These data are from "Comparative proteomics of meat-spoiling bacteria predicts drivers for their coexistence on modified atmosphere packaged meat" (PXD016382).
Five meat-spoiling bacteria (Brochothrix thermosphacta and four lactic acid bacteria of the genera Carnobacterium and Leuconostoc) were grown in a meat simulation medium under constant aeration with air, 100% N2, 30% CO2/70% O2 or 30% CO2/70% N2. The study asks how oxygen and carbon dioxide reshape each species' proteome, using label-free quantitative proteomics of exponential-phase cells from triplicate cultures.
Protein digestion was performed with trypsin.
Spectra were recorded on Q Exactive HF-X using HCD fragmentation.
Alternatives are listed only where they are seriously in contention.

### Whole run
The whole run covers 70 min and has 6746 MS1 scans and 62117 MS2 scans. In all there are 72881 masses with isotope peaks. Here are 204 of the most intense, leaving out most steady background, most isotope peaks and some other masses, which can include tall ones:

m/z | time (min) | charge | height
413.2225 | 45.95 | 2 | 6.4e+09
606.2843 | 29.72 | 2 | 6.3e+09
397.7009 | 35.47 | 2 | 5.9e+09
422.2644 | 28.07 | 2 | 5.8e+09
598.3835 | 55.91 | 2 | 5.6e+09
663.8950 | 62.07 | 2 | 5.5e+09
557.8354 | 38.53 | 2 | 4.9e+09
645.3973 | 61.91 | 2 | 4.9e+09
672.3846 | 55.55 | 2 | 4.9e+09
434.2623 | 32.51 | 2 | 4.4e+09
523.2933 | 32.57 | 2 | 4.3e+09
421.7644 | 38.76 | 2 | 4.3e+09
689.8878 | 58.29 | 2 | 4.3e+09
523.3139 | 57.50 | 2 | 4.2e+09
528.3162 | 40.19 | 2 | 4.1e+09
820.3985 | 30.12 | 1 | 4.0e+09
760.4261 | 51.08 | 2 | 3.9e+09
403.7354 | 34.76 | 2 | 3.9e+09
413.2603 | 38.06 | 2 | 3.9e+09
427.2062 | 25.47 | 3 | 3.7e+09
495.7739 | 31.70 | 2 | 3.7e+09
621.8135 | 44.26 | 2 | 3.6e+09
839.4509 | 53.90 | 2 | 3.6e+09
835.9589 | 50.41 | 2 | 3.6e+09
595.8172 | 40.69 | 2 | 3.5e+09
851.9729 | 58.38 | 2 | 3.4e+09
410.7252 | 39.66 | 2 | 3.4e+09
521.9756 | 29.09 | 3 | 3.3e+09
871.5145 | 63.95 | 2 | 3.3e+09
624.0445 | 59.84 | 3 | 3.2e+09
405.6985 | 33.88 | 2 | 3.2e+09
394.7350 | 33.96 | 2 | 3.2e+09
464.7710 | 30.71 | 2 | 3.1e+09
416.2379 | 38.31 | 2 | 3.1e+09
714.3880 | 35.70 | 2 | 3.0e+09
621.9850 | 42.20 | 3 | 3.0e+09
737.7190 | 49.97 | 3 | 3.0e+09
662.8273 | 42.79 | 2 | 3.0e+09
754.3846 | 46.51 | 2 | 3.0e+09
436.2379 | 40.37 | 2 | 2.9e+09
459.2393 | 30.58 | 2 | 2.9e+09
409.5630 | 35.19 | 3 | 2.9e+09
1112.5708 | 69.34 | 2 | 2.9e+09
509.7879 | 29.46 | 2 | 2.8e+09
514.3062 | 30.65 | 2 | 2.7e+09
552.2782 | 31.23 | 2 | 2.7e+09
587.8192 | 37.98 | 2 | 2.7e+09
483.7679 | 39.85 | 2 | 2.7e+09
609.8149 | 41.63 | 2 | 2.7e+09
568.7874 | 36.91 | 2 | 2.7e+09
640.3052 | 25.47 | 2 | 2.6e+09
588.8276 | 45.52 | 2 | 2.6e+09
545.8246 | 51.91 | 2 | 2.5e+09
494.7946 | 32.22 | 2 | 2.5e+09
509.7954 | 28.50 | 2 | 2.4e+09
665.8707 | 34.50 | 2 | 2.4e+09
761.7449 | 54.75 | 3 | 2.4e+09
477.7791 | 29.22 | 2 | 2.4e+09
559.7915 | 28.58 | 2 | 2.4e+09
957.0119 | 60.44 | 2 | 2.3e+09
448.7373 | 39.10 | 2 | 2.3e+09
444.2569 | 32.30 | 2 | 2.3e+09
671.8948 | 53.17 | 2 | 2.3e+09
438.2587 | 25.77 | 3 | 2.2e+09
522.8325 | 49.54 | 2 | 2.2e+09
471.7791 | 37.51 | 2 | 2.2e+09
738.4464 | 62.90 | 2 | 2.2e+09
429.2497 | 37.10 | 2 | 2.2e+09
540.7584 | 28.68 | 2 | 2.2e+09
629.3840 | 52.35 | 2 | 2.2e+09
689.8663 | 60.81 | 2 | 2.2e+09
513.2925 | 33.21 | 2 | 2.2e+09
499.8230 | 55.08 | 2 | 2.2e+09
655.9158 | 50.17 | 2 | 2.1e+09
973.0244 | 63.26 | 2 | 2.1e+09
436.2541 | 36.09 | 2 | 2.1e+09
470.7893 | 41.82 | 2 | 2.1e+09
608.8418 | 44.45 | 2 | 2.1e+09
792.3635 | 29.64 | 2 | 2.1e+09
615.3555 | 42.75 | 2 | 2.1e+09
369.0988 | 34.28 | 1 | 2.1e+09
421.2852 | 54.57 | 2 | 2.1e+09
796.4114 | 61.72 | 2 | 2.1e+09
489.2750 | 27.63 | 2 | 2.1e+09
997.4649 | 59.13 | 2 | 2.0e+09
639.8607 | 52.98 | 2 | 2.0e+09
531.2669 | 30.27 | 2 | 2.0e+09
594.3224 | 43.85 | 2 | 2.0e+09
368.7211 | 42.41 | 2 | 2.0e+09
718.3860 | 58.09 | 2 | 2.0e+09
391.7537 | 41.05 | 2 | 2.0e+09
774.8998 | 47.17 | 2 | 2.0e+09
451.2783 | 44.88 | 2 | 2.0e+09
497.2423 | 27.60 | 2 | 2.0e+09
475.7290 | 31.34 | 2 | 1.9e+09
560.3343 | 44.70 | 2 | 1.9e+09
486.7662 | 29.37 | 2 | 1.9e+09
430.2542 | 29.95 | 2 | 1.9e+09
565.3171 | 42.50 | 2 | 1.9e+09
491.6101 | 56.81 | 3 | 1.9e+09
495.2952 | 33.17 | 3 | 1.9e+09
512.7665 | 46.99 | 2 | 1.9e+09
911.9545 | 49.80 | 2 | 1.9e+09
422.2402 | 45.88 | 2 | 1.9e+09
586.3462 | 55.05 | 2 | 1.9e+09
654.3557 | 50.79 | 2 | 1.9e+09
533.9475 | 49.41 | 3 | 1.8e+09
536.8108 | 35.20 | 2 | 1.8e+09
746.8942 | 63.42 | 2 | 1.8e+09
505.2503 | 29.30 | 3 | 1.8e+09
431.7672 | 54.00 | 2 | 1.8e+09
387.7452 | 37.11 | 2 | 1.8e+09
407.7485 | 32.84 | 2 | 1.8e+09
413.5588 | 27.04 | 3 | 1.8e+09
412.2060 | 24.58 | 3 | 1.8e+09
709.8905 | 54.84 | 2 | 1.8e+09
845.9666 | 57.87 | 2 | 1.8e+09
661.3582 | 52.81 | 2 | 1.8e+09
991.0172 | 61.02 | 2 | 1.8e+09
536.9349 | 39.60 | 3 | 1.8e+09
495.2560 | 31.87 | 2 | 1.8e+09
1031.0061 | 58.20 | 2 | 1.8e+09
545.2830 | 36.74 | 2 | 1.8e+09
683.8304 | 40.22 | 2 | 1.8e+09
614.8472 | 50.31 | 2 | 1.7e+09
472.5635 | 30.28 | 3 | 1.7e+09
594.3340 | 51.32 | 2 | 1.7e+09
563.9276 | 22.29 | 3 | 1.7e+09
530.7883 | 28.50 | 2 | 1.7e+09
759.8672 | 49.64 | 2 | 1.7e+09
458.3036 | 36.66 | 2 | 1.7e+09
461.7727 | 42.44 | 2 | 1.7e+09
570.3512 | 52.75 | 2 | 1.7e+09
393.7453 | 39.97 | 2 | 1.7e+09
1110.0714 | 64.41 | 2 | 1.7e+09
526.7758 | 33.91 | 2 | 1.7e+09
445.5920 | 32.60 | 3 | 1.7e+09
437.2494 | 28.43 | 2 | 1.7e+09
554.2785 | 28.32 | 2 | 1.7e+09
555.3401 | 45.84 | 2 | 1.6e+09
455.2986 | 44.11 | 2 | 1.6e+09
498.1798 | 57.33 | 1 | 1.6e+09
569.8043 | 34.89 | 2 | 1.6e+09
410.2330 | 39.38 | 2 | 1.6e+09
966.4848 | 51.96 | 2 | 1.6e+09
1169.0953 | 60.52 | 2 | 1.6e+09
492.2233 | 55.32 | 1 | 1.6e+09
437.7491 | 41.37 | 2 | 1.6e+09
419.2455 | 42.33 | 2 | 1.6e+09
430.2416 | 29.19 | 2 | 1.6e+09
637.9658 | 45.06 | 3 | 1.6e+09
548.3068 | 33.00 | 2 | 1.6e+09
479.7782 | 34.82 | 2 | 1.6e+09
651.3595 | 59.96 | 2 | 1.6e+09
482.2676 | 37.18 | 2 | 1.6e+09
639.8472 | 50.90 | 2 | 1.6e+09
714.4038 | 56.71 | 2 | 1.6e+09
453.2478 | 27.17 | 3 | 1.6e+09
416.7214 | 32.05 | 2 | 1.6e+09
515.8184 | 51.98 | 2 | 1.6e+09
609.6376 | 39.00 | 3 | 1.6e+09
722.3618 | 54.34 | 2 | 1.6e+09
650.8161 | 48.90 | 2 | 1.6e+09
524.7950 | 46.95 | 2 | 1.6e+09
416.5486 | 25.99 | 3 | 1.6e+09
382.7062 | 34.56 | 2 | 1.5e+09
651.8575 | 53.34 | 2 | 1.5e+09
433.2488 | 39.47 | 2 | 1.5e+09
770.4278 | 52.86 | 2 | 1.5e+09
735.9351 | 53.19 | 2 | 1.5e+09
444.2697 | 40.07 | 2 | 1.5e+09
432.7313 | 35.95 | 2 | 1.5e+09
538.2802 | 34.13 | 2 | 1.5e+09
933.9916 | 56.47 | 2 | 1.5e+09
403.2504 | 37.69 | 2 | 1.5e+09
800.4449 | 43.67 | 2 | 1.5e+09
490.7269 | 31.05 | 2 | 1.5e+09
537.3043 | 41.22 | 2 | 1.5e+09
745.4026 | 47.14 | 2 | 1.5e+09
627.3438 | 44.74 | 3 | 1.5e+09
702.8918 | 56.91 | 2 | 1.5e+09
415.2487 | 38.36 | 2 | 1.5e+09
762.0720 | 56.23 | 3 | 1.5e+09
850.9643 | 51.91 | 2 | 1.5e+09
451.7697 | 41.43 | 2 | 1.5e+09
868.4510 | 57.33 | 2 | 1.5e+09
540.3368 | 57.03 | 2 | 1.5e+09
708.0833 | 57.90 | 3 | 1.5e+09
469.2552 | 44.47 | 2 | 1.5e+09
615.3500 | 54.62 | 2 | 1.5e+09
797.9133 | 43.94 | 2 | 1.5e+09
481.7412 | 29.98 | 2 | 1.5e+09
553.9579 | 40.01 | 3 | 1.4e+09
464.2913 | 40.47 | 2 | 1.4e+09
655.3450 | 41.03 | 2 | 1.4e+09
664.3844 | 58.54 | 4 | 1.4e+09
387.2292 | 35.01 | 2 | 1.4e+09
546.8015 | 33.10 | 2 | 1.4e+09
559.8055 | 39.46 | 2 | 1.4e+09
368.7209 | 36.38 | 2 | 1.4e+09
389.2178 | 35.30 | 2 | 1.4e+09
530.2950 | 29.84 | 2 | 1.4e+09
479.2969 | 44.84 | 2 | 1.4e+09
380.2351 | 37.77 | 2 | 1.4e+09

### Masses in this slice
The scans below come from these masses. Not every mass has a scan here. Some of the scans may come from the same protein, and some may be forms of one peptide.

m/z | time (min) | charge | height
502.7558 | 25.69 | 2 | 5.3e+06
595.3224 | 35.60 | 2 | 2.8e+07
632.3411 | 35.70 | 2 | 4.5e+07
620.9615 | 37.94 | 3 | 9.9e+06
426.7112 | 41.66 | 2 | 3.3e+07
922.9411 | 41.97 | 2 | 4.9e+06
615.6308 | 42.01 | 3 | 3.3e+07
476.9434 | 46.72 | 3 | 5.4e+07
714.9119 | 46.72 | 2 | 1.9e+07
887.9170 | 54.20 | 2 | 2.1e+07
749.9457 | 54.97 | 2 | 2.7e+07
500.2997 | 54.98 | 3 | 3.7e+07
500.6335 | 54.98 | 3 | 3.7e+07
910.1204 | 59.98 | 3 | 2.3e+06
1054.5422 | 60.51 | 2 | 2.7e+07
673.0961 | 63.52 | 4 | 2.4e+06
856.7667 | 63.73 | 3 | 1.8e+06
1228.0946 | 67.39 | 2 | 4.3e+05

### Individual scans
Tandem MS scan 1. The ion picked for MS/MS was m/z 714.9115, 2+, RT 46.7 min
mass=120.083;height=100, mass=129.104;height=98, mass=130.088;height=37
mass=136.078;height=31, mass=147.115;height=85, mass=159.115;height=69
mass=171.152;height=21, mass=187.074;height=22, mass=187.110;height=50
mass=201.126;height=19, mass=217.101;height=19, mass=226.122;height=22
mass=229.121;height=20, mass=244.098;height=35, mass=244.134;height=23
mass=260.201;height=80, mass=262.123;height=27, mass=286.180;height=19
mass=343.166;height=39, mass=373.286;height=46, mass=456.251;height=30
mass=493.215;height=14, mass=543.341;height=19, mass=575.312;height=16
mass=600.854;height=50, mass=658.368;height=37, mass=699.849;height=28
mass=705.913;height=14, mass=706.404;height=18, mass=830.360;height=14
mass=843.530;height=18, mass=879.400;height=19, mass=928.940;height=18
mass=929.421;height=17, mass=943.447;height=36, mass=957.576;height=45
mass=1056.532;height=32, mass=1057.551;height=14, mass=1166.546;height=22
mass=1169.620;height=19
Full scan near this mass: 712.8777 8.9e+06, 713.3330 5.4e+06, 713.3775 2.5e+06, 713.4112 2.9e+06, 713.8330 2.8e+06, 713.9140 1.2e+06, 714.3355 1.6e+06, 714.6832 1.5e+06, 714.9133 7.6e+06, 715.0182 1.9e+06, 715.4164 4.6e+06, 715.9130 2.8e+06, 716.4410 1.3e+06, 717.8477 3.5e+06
Plausible peptides:
1. IDDKNEDIILLK [99%]
Matched peaks: y1-H2O+ = 129.104; y1-NH3+ = 130.088; y1+ = 147.115; a2+ = 201.126; b2+ = 229.121; NE internal = 244.098; DK internal = 244.134; y2+ = 260.201; y3+ = 373.286; y9++ = 543.341; y10++ = 600.854; y11++ = 658.368; precursor-NH3++ = 706.404; b7+ = 830.360; y7+ = 843.530; b8+ = 943.447; y8+ = 957.576; b9+ = 1056.532; b10+ = 1169.620

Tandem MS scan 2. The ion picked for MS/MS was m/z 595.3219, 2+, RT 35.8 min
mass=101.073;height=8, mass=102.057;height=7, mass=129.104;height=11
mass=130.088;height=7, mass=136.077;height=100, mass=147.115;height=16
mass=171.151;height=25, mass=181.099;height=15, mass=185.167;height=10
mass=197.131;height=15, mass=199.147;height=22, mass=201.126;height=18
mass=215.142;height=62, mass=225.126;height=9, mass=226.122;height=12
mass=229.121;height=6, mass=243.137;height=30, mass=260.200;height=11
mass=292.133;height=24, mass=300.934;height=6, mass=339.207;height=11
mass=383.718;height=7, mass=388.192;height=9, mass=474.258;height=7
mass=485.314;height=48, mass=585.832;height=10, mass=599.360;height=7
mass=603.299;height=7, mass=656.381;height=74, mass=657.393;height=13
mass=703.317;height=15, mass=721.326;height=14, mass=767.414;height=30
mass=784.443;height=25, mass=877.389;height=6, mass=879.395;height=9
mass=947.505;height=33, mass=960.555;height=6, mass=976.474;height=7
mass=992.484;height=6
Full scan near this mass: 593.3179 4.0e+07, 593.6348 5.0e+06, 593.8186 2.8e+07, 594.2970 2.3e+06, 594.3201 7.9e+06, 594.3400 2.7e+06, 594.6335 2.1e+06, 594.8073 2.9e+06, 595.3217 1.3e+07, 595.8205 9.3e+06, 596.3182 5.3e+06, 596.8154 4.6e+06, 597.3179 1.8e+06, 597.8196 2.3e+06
Plausible peptides:
1. ELYQGNPQLK [99%]
Matched peaks: Imm-Q = 101.073; a1+ = 102.057; y1-H2O+ = 129.104; y1-NH3+ = 130.088; Imm-Y = 136.077; y1+ = 147.115; a2+ = 215.142; b2-H2O+ = 225.126; PQ internal = 226.122; b2+ = 243.137; y2+ = 260.200; YQ internal = 292.133; PQL internal = 339.207; b3-H2O+ = 388.192; y8++ = 474.258; y4+ = 485.314; y5+ = 599.360; y6+ = 656.381; y7-NH3+ = 767.414; y7+ = 784.443; y8+ = 947.505

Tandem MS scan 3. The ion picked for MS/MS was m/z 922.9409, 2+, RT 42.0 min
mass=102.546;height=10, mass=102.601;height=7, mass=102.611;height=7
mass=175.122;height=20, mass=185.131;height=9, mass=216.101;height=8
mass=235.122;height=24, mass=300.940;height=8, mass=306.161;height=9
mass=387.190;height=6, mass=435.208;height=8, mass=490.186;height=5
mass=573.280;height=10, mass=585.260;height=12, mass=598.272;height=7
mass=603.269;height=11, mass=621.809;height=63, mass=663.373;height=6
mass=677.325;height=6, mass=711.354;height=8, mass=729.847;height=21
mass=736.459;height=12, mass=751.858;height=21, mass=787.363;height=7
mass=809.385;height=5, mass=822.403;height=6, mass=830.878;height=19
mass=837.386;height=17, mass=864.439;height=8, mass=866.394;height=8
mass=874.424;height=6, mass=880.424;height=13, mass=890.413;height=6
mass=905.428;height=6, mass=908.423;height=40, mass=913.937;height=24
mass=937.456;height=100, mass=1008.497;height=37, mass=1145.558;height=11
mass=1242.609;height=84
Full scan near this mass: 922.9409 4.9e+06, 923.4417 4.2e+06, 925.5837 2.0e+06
Plausible peptides:
1. LASDSEPHAPELYMER [99%]
Matched peaks: y1+ = 175.122; b2+ = 185.131; PH internal = 235.122; PHA internal = 306.161; b4+ = 387.190; y3+ = 435.208; y9++ = 573.280; b6-H2O+ = 585.260; y4+ = 598.272; b6+ = 603.269; y10++ = 621.809; y11-H2O++ = 677.325; y5+ = 711.354; y12++ = 729.847; y13++ = 787.363; a8+ = 809.385; y14++ = 830.878; b8+ = 837.386; y15++ = 866.394; a9+ = 880.424; b9-H2O+ = 890.413; b9+ = 908.423; precursor-H2O++ = 913.937; y7+ = 937.456; y8+ = 1008.497; y9+ = 1145.558; y10+ = 1242.609

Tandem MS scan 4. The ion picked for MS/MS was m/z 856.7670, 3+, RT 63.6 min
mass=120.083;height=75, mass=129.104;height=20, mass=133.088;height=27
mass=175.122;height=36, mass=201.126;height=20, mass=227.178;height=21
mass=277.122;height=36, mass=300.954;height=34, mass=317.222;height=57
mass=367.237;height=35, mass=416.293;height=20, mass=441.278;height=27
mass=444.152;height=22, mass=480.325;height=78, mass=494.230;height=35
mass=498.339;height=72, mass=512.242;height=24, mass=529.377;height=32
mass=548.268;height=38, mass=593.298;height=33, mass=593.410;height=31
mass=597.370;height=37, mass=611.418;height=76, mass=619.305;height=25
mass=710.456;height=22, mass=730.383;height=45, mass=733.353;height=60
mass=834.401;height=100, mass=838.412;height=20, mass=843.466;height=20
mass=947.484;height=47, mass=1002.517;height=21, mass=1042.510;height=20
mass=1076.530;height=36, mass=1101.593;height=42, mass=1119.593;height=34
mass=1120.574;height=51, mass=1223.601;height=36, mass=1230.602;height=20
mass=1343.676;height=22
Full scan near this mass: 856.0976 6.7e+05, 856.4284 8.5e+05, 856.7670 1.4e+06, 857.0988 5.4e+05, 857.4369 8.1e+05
Plausible peptides:
1. KEDIAEEINSTLFEITNANMQR picked at isotope +2 [90%]
Matched peaks: Imm-F = 120.083; y1+ = 175.122; y4+ = 548.268; y5+ = 619.305; y6+ = 733.353; y7+ = 834.401; y8+ = 947.484; b9+ = 1042.510; y9+ = 1076.530; y10+ = 1223.601; b11+ = 1230.602; b12+ = 1343.676

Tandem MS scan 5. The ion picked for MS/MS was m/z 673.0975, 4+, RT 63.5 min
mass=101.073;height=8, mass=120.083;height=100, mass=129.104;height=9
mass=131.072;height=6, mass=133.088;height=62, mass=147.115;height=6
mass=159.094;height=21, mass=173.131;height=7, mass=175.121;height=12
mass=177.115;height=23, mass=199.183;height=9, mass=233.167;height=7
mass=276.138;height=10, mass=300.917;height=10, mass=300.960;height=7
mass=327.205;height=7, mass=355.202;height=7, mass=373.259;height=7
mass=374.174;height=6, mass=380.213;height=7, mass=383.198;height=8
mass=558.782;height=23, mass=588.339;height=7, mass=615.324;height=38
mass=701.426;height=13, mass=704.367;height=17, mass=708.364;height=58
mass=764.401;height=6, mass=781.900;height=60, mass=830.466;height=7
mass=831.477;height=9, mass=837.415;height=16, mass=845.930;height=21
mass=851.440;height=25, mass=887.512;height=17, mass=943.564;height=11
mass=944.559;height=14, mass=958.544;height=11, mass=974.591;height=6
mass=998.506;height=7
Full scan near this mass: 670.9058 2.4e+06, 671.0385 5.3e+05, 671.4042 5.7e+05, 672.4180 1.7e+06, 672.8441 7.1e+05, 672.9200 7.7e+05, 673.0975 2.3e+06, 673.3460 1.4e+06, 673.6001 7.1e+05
Plausible peptides: unknown

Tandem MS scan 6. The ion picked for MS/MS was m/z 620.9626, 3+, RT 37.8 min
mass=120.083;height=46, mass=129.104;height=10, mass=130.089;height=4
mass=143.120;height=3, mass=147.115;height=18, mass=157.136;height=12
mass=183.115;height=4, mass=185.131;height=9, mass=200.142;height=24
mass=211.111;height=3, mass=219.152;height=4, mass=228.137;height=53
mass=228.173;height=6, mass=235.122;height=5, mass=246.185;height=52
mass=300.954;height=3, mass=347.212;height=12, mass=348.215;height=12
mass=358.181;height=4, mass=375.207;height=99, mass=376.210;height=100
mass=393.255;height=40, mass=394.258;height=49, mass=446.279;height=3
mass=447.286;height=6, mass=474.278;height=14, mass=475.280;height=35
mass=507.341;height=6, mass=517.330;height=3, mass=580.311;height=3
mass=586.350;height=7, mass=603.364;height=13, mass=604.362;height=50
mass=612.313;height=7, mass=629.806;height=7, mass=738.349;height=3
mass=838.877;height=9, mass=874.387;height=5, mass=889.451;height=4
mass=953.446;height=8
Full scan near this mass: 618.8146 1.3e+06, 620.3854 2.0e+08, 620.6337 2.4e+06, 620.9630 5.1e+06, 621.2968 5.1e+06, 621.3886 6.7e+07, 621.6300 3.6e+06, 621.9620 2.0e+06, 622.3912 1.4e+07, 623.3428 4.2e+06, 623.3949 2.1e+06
Relative to scan 3, the neutral mass is about 16.00 Da heavier. The peaks in common include that scan's b2+. Moved by the same mass, divided by the ion's charge: scan 3's y7+ to 953.446, y10++ to 629.806, y14++ to 838.877, y15++ to 874.387.
Plausible peptides:
1. LASDSEPHAPELYM(+15.99)ER [90%]
Matched peaks: a2+ = 157.136; b2+ = 185.131; y10++ = 629.806; y14++ = 838.877; y15++ = 874.387; y7-CH4SO+ = 889.451; y7+ = 953.446

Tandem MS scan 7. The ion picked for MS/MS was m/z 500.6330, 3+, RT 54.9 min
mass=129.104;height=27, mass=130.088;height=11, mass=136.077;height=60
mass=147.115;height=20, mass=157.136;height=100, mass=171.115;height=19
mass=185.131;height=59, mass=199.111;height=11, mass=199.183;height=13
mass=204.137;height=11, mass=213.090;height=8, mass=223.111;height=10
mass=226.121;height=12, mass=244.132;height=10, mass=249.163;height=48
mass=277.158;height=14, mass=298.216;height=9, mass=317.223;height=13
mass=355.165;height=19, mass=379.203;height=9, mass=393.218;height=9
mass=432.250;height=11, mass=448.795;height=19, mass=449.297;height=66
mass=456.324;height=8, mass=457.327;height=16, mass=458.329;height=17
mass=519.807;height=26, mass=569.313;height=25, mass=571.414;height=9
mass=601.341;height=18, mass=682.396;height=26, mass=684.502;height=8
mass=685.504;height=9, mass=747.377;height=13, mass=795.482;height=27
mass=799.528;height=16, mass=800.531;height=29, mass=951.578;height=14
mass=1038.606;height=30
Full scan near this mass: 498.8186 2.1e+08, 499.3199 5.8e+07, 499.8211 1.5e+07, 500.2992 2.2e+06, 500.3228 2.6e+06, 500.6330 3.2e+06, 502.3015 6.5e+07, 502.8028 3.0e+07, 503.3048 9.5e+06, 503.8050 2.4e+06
Plausible peptides:
1. ALLYSGVILHDLGK picked at isotope +1 [99%]
Matched peaks: y1-H2O+ = 129.104; y1-NH3+ = 130.088; Imm-Y = 136.077; y1+ = 147.115; a2+ = 157.136; LG internal = 171.115; b2+ = 185.131; y2+ = 204.137; SGV-H2O internal = 226.121; SGV internal = 244.132; LY-CO internal = 249.163; LY internal = 277.158; b3+ = 298.216; y3+ = 317.223; y4+ = 432.250; y10++ = 519.807; y5+ = 569.313; y11++ = 601.341; y6+ = 682.396; y7+ = 795.482; y9+ = 951.578; y10+ = 1038.606

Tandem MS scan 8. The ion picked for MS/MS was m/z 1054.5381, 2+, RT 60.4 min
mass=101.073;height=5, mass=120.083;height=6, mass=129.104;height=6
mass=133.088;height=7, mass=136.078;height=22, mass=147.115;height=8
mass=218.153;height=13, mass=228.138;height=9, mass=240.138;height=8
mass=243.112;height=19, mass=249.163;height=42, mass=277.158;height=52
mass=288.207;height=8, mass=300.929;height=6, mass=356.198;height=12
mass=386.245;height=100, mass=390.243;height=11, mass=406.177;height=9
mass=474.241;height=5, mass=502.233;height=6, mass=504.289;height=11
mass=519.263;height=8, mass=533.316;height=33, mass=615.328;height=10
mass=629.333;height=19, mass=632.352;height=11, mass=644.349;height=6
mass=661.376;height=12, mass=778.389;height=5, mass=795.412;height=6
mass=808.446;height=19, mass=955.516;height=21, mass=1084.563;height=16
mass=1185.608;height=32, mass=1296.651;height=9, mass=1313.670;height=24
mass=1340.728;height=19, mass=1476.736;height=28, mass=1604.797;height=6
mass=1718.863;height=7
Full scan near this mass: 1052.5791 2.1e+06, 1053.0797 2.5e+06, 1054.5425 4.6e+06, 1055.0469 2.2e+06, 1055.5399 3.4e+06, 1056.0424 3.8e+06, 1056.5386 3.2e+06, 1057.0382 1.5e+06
Plausible peptides:
1. YLLNQYQTEFFQFPAAK [99%]
Matched peaks: Imm-Q = 101.073; Imm-F = 120.083; y1-H2O+ = 129.104; Imm-Y = 136.078; y1+ = 147.115; y2+ = 218.153; LN internal = 228.138; PAA internal = 240.138; NQ internal = 243.112; a2+ = 249.163; b2+ = 277.158; LNQ internal = 356.198; y4+ = 386.245; b3+ = 390.243; NQY internal = 406.177; b4+ = 504.289; LNQY internal = 519.263; y5+ = 533.316; b5-NH3+ = 615.328; b5+ = 632.352; y6-NH3+ = 644.349; y6+ = 661.376; b6-NH3+ = 778.389; b6+ = 795.412; y7+ = 808.446; y8+ = 955.516; y9+ = 1084.563; y10+ = 1185.608; y11-NH3+ = 1296.651; y11+ = 1313.670; y12+ = 1476.736; y13+ = 1604.797

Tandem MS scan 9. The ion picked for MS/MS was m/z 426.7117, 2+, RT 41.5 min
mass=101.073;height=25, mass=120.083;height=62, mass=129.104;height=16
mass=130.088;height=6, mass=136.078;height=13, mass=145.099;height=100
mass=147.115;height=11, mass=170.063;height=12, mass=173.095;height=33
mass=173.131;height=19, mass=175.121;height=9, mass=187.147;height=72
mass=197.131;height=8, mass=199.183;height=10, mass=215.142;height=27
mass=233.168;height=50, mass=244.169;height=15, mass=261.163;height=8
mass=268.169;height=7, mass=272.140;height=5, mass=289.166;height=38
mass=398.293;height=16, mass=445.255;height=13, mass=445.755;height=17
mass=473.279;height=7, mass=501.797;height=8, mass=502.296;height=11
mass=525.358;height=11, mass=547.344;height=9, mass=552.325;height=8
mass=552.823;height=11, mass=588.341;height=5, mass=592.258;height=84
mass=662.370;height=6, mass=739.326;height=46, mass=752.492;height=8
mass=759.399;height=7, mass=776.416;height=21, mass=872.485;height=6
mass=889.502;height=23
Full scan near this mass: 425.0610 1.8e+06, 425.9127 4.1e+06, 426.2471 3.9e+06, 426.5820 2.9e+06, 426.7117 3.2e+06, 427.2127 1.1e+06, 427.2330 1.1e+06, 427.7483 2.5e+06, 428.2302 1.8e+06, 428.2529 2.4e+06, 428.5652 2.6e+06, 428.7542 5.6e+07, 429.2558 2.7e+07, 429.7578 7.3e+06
Plausible peptides:
1. IFGMDNR [95%]
Matched peaks: Imm-F = 120.083; y1+ = 175.121; a2+ = 233.168; b2+ = 261.163; y2-NH3+ = 272.140; y2+ = 289.166; y5+ = 592.258; y6+ = 739.326
Further peaks fit a co-eluting peptide: TATLLNDRFPK [z=3] - y1+ = 147.115; b2+ = 173.095; y2+ = 244.169; y4+ = 547.344; y5+ = 662.370; y6+ = 776.416; y7+ = 889.502

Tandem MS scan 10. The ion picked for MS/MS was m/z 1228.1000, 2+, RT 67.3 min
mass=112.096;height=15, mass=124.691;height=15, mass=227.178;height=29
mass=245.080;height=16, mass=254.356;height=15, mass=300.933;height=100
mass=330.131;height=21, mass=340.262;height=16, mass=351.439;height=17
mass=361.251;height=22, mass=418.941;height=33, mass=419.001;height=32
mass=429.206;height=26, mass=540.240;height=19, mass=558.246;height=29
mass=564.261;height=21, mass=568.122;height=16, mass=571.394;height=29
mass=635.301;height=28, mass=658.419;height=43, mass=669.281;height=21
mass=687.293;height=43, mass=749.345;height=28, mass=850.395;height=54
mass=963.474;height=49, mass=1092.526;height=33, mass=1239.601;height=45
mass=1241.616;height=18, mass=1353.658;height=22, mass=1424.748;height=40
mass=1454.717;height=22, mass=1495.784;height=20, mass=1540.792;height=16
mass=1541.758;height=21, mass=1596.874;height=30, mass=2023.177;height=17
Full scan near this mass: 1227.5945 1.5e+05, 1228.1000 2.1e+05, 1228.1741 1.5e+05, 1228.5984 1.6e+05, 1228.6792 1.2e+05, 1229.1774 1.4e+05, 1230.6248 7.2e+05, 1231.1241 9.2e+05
Plausible peptides:
1. EDIAEEINSTLFEITNANM(+15.99)QR picked at isotope +1 [98%]
Matched peaks: b2+ = 245.080; AEE internal = 330.131; b4+ = 429.206; b5-H2O+ = 540.240; b5+ = 558.246; y4+ = 564.261; y5+ = 635.301; b6-H2O+ = 669.281; b6+ = 687.293; y6+ = 749.345; y7+ = 850.395; y8+ = 963.474; y9+ = 1092.526; y10+ = 1239.601

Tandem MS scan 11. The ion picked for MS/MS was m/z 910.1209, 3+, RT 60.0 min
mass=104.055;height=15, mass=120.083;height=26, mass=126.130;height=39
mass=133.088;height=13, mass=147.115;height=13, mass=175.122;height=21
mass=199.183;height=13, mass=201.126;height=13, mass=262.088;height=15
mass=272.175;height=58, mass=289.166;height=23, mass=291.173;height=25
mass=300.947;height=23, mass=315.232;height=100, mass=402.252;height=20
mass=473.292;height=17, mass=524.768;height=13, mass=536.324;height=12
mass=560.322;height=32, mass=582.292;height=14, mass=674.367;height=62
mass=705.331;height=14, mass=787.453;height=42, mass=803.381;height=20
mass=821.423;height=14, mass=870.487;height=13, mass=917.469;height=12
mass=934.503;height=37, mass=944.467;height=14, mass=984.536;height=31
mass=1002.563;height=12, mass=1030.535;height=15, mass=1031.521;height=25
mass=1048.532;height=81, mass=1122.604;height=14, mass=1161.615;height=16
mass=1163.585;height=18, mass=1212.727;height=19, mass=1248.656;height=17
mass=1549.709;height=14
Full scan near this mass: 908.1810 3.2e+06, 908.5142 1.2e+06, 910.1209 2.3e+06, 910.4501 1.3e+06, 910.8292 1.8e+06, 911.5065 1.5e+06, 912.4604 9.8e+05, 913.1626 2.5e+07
Plausible peptides:
1. EAEILHQIDNMDASINM(+15.99)LNSALNR [99%]
Matched peaks: Imm-M = 104.055; y1+ = 175.122; SI internal = 201.126; NM(+15.99) internal = 262.088; y2+ = 289.166; y3+ = 402.252; y4+ = 473.292; y9++ = 524.768; y5+ = 560.322; b10++ = 582.292; y6+ = 674.367; b12++ = 705.331; y7+ = 787.453; b7+ = 821.423; y8-CH4SO+ = 870.487; b8-NH3+ = 917.469; b8+ = 934.503; y9-CH4SO+ = 984.536; y9-H2O+ = 1030.535; b9-H2O+ = 1031.521; y9+ = 1048.532; y10+ = 1161.615; b10+ = 1163.585; y11+ = 1248.656; b14-H2O+ = 1549.709

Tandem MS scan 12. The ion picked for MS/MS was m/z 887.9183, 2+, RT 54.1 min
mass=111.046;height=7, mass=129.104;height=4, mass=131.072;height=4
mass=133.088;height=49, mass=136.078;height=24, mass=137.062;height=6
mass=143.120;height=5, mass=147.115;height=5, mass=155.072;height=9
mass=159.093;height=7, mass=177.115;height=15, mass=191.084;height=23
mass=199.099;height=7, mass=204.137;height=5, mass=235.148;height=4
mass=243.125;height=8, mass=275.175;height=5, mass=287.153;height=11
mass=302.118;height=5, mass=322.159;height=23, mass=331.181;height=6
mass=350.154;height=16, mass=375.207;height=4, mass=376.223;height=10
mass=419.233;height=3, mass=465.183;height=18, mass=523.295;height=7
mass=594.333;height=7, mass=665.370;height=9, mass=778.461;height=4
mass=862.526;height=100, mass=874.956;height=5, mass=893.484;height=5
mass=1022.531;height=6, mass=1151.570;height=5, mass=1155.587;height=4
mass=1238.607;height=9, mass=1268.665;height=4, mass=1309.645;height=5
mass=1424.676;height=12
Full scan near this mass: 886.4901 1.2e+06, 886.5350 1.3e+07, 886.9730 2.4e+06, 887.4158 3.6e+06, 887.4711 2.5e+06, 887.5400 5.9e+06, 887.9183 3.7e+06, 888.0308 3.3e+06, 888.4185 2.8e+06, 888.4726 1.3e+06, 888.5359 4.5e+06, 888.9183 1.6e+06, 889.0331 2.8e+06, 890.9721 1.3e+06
Plausible peptides:
1. YWDASEEDIAAFTAGK picked at isotope +1 [99%]
Matched peaks: y1-H2O+ = 129.104; Imm-Y = 136.078; y1+ = 147.115; Imm-W = 159.093; y2+ = 204.137; y3+ = 275.175; a2+ = 322.159; b2+ = 350.154; y4+ = 376.223; b3+ = 465.183; y5+ = 523.295; y6+ = 594.333; y7+ = 665.370; y8+ = 778.461; y9+ = 893.484; y10+ = 1022.531; y11+ = 1151.570; y12+ = 1238.607; y13+ = 1309.645; y14+ = 1424.676

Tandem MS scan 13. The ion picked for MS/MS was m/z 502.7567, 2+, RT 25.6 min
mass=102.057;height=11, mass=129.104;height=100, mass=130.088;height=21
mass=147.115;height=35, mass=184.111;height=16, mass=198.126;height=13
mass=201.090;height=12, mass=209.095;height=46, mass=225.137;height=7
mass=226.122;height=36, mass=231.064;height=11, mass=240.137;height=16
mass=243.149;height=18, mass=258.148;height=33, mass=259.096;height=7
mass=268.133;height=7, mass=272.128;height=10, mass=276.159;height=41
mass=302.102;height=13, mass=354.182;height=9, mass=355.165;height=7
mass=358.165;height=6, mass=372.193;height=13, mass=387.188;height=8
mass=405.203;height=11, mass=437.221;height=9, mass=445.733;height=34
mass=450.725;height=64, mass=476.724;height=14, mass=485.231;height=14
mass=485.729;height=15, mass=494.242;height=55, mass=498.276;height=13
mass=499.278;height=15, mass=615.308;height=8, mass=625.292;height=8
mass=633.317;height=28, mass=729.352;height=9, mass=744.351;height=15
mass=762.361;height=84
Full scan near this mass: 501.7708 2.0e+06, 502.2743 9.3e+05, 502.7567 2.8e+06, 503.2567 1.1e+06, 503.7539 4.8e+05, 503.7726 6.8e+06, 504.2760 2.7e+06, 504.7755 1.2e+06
Plausible peptides:
1. NKEIDEEK [75%]
2. anything else [25%]
Matched peaks: Imm-E = 102.057; y1-H2O+ = 129.104; y1-NH3+ = 130.088; y1+ = 147.115; b2-H2O+ = 225.137; b2-NH3+ = 226.122; b2+ = 243.149; y2-H2O+ = 258.148; EE internal = 259.096; y2+ = 276.159; b3-H2O+ = 354.182; b3-NH3+ = 355.165; EID internal = 358.165; b3+ = 372.193; y3+ = 405.203; y7-NH3++ = 437.221; y7++ = 445.733; precursor-NH3++ = 494.242; y5-H2O+ = 615.308; y5+ = 633.317; b6+ = 729.352; y6-H2O+ = 744.351; y6+ = 762.361

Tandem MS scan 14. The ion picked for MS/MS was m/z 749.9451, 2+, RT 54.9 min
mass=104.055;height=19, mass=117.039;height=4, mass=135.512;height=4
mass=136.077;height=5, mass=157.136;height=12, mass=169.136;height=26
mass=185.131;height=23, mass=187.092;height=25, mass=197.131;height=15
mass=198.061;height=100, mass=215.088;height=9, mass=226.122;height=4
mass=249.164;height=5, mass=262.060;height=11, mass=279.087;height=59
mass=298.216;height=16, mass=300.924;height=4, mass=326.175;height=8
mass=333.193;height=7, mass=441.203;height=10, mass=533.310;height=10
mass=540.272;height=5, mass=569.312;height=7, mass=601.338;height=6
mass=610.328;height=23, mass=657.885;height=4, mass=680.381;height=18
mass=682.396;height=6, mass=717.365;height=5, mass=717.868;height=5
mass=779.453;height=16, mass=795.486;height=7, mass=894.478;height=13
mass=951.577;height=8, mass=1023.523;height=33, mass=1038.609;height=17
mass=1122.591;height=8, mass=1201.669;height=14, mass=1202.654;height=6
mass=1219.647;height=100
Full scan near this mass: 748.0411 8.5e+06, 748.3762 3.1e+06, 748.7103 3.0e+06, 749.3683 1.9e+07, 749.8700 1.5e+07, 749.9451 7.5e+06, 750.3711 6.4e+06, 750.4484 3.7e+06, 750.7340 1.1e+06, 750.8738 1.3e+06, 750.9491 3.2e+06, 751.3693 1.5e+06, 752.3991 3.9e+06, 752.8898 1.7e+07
Plausible peptides:
1. ALLYSGVILHDLGK [99%]
Matched peaks: Imm-Y = 136.077; a2+ = 157.136; b2+ = 185.131; b3+ = 298.216; y5+ = 569.312; y11++ = 601.338; y12++ = 657.885; y6+ = 682.396; y7+ = 795.486; y9+ = 951.577; y10+ = 1038.609; y11+ = 1201.669

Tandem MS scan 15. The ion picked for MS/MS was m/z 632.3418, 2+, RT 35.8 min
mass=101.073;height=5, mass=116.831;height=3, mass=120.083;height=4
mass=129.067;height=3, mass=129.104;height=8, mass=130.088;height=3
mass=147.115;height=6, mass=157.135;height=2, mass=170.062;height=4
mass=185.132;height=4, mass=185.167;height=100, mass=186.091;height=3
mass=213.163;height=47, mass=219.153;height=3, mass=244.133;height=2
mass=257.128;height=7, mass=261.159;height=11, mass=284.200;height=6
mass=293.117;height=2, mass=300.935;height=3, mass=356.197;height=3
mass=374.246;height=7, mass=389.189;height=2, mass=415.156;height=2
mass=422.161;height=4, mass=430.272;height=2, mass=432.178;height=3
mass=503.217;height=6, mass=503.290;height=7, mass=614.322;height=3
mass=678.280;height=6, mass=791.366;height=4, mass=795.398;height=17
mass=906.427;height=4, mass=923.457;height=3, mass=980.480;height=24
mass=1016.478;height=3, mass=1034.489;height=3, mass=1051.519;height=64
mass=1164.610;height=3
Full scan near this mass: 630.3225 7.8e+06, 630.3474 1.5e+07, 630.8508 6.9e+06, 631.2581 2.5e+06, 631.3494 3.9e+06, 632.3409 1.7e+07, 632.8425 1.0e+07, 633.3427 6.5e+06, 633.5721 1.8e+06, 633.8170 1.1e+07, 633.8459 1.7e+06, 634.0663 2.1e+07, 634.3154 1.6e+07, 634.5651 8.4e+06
Plausible peptides:
1. VIAGQYEEINK [99%]
Matched peaks: Imm-Q = 101.073; AG internal = 129.067; y1-H2O+ = 129.104; y1-NH3+ = 130.088; y1+ = 147.115; IA-CO internal = 157.135; IA internal = 185.132; a2+ = 185.167; GQ internal = 186.091; b2+ = 213.163; y2-NH3+ = 244.133; AGQ internal = 257.128; y2+ = 261.159; b3+ = 284.200; YE internal = 293.117; y3+ = 374.246; YEE internal = 422.161; y4+ = 503.290; y5-H2O+ = 614.322; y6+ = 795.398; y7-NH3+ = 906.427; y7+ = 923.457; y8+ = 980.480; y9-NH3+ = 1034.489; y9+ = 1051.519; y10+ = 1164.610

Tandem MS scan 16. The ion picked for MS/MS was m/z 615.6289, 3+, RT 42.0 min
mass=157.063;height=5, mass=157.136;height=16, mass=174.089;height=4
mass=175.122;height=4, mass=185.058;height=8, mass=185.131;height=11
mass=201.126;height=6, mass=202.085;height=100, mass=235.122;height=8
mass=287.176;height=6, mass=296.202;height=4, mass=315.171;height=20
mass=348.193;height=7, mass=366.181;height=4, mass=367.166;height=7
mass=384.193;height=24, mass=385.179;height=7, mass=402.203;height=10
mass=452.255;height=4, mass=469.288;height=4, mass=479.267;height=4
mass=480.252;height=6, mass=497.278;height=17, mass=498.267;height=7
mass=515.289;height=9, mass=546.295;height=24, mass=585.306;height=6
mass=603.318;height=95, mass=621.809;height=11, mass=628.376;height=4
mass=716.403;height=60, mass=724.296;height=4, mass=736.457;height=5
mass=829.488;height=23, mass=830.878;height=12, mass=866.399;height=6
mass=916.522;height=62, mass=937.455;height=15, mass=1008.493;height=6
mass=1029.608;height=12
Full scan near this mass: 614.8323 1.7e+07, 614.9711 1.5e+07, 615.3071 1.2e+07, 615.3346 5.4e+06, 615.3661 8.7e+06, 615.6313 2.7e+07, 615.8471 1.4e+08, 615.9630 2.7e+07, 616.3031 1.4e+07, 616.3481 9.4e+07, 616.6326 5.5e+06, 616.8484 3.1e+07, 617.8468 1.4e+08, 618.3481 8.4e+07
The same neutral mass as scan 3, at another charge and at about the same time. Shared peaks include scan 3's b2+, y1+, y7+, y8+, y10++, y14++ and y15++.
Plausible peptides:
1. LASDSEPHAPELYMER [90%]
Matched peaks: a2+ = 157.136; y1+ = 175.122; b2+ = 185.131; y10++ = 621.809; y14++ = 830.878; y15++ = 866.399; y7+ = 937.455; y8+ = 1008.493
Further peaks fit a co-eluting peptide: SNISLIGPTGSGK [z=2] - b2+ = 202.085; b3+ = 315.171; y4+ = 348.193; b4+ = 402.203; b5+ = 515.289; y6+ = 546.295; y7+ = 603.318; b6+ = 628.376; y8+ = 716.403; y9+ = 829.488; y10+ = 916.522; y11+ = 1029.608

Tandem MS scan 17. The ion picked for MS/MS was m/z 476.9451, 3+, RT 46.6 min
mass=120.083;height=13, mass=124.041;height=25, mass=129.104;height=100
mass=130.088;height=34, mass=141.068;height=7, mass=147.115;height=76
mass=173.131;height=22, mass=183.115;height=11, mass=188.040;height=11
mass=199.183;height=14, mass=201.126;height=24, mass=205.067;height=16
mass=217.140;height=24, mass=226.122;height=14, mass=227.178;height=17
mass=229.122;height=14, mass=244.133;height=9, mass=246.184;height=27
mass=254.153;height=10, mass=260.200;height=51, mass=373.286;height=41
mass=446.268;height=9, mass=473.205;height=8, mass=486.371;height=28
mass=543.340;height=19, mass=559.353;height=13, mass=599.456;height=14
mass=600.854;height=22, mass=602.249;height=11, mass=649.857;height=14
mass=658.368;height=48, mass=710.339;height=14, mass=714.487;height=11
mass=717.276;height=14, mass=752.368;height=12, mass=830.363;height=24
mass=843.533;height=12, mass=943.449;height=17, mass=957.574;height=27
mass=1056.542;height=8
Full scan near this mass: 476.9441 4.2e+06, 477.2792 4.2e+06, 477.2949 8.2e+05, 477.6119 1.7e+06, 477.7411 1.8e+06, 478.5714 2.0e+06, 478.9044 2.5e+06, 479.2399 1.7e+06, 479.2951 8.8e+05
The same neutral mass as scan 1, at another charge and at about the same time. Recurring here: that scan's y1+, y2+, y3+, y7+, y8+, y9++, y10++ and y11++.
Plausible peptides:
1. IDDKNEDIILLK [99%]
Matched peaks: y1-H2O+ = 129.104; y1-NH3+ = 130.088; y1+ = 147.115; II-CO internal = 199.183; a2+ = 201.126; II internal = 227.178; b2+ = 229.122; DK internal = 244.133; y2+ = 260.200; y3+ = 373.286; DDKN internal = 473.205; y4+ = 486.371; y9++ = 543.340; y5+ = 599.456; y10++ = 600.854; y11-NH3++ = 649.857; y11++ = 658.368; y6+ = 714.487; b7+ = 830.363; y7+ = 843.533; b8+ = 943.449; y8+ = 957.574; b9+ = 1056.542

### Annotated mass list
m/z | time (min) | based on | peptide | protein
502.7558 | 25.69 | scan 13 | NKEIDEEK (uncertain) | -
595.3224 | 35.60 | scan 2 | ELYQGNPQLK | 3'-5' exonuclease (A0A5F0MEL2)
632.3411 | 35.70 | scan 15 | VIAGQYEEINK | 3'-5' exonuclease (A0A5F0MEL2)
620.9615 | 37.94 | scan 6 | LASDSEPHAPELYM(+15.99)ER | 3'-5' exonuclease (A0A5F0MEL2)
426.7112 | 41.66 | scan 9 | IFGMDNR | 3'-5' exonuclease (A0A5F0MEL2)
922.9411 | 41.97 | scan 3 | LASDSEPHAPELYMER | 3'-5' exonuclease (A0A5F0MEL2)
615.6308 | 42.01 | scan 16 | LASDSEPHAPELYMER | 3'-5' exonuclease (A0A5F0MEL2)
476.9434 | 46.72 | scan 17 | IDDKNEDIILLK | 3'-5' exonuclease (A0A5F0MEL2)
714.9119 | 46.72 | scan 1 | IDDKNEDIILLK | 3'-5' exonuclease (A0A5F0MEL2)
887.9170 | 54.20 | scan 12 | YWDASEEDIAAFTAGK picked at isotope +1 | 3'-5' exonuclease (A0A5F0MEL2)
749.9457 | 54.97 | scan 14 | ALLYSGVILHDLGK | 3'-5' exonuclease (A0A5F0MEL2)
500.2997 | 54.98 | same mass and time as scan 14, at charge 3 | ALLYSGVILHDLGK | 3'-5' exonuclease (A0A5F0MEL2)
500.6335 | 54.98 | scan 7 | ALLYSGVILHDLGK picked at isotope +1 | 3'-5' exonuclease (A0A5F0MEL2)
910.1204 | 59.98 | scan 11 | EAEILHQIDNMDASINM(+15.99)LNSALNR | 3'-5' exonuclease (A0A5F0MEL2)
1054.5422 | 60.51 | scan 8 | YLLNQYQTEFFQFPAAK | 3'-5' exonuclease (A0A5F0MEL2)
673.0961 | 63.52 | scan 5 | no label | -
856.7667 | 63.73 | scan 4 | KEDIAEEINSTLFEITNANMQR picked at isotope +2 | 3'-5' exonuclease (A0A5F0MEL2)
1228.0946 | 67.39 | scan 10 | EDIAEEINSTLFEITNANM(+15.99)QR picked at isotope +1 | 3'-5' exonuclease (A0A5F0MEL2)

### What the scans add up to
- Scans 1, 2, 3, 4, 6, 7, 8, 9, 10, 11, 12, 14, 15, 16 and 17: 11 peptides of 3'-5' exonuclease (CKN69_08465, A0A5F0MEL2). These scans cover residues 50-65, 74-83, 89-104, 109-130, 134-150, 173-197, 235-246, 268-291 and 301-307 of its 320 residues.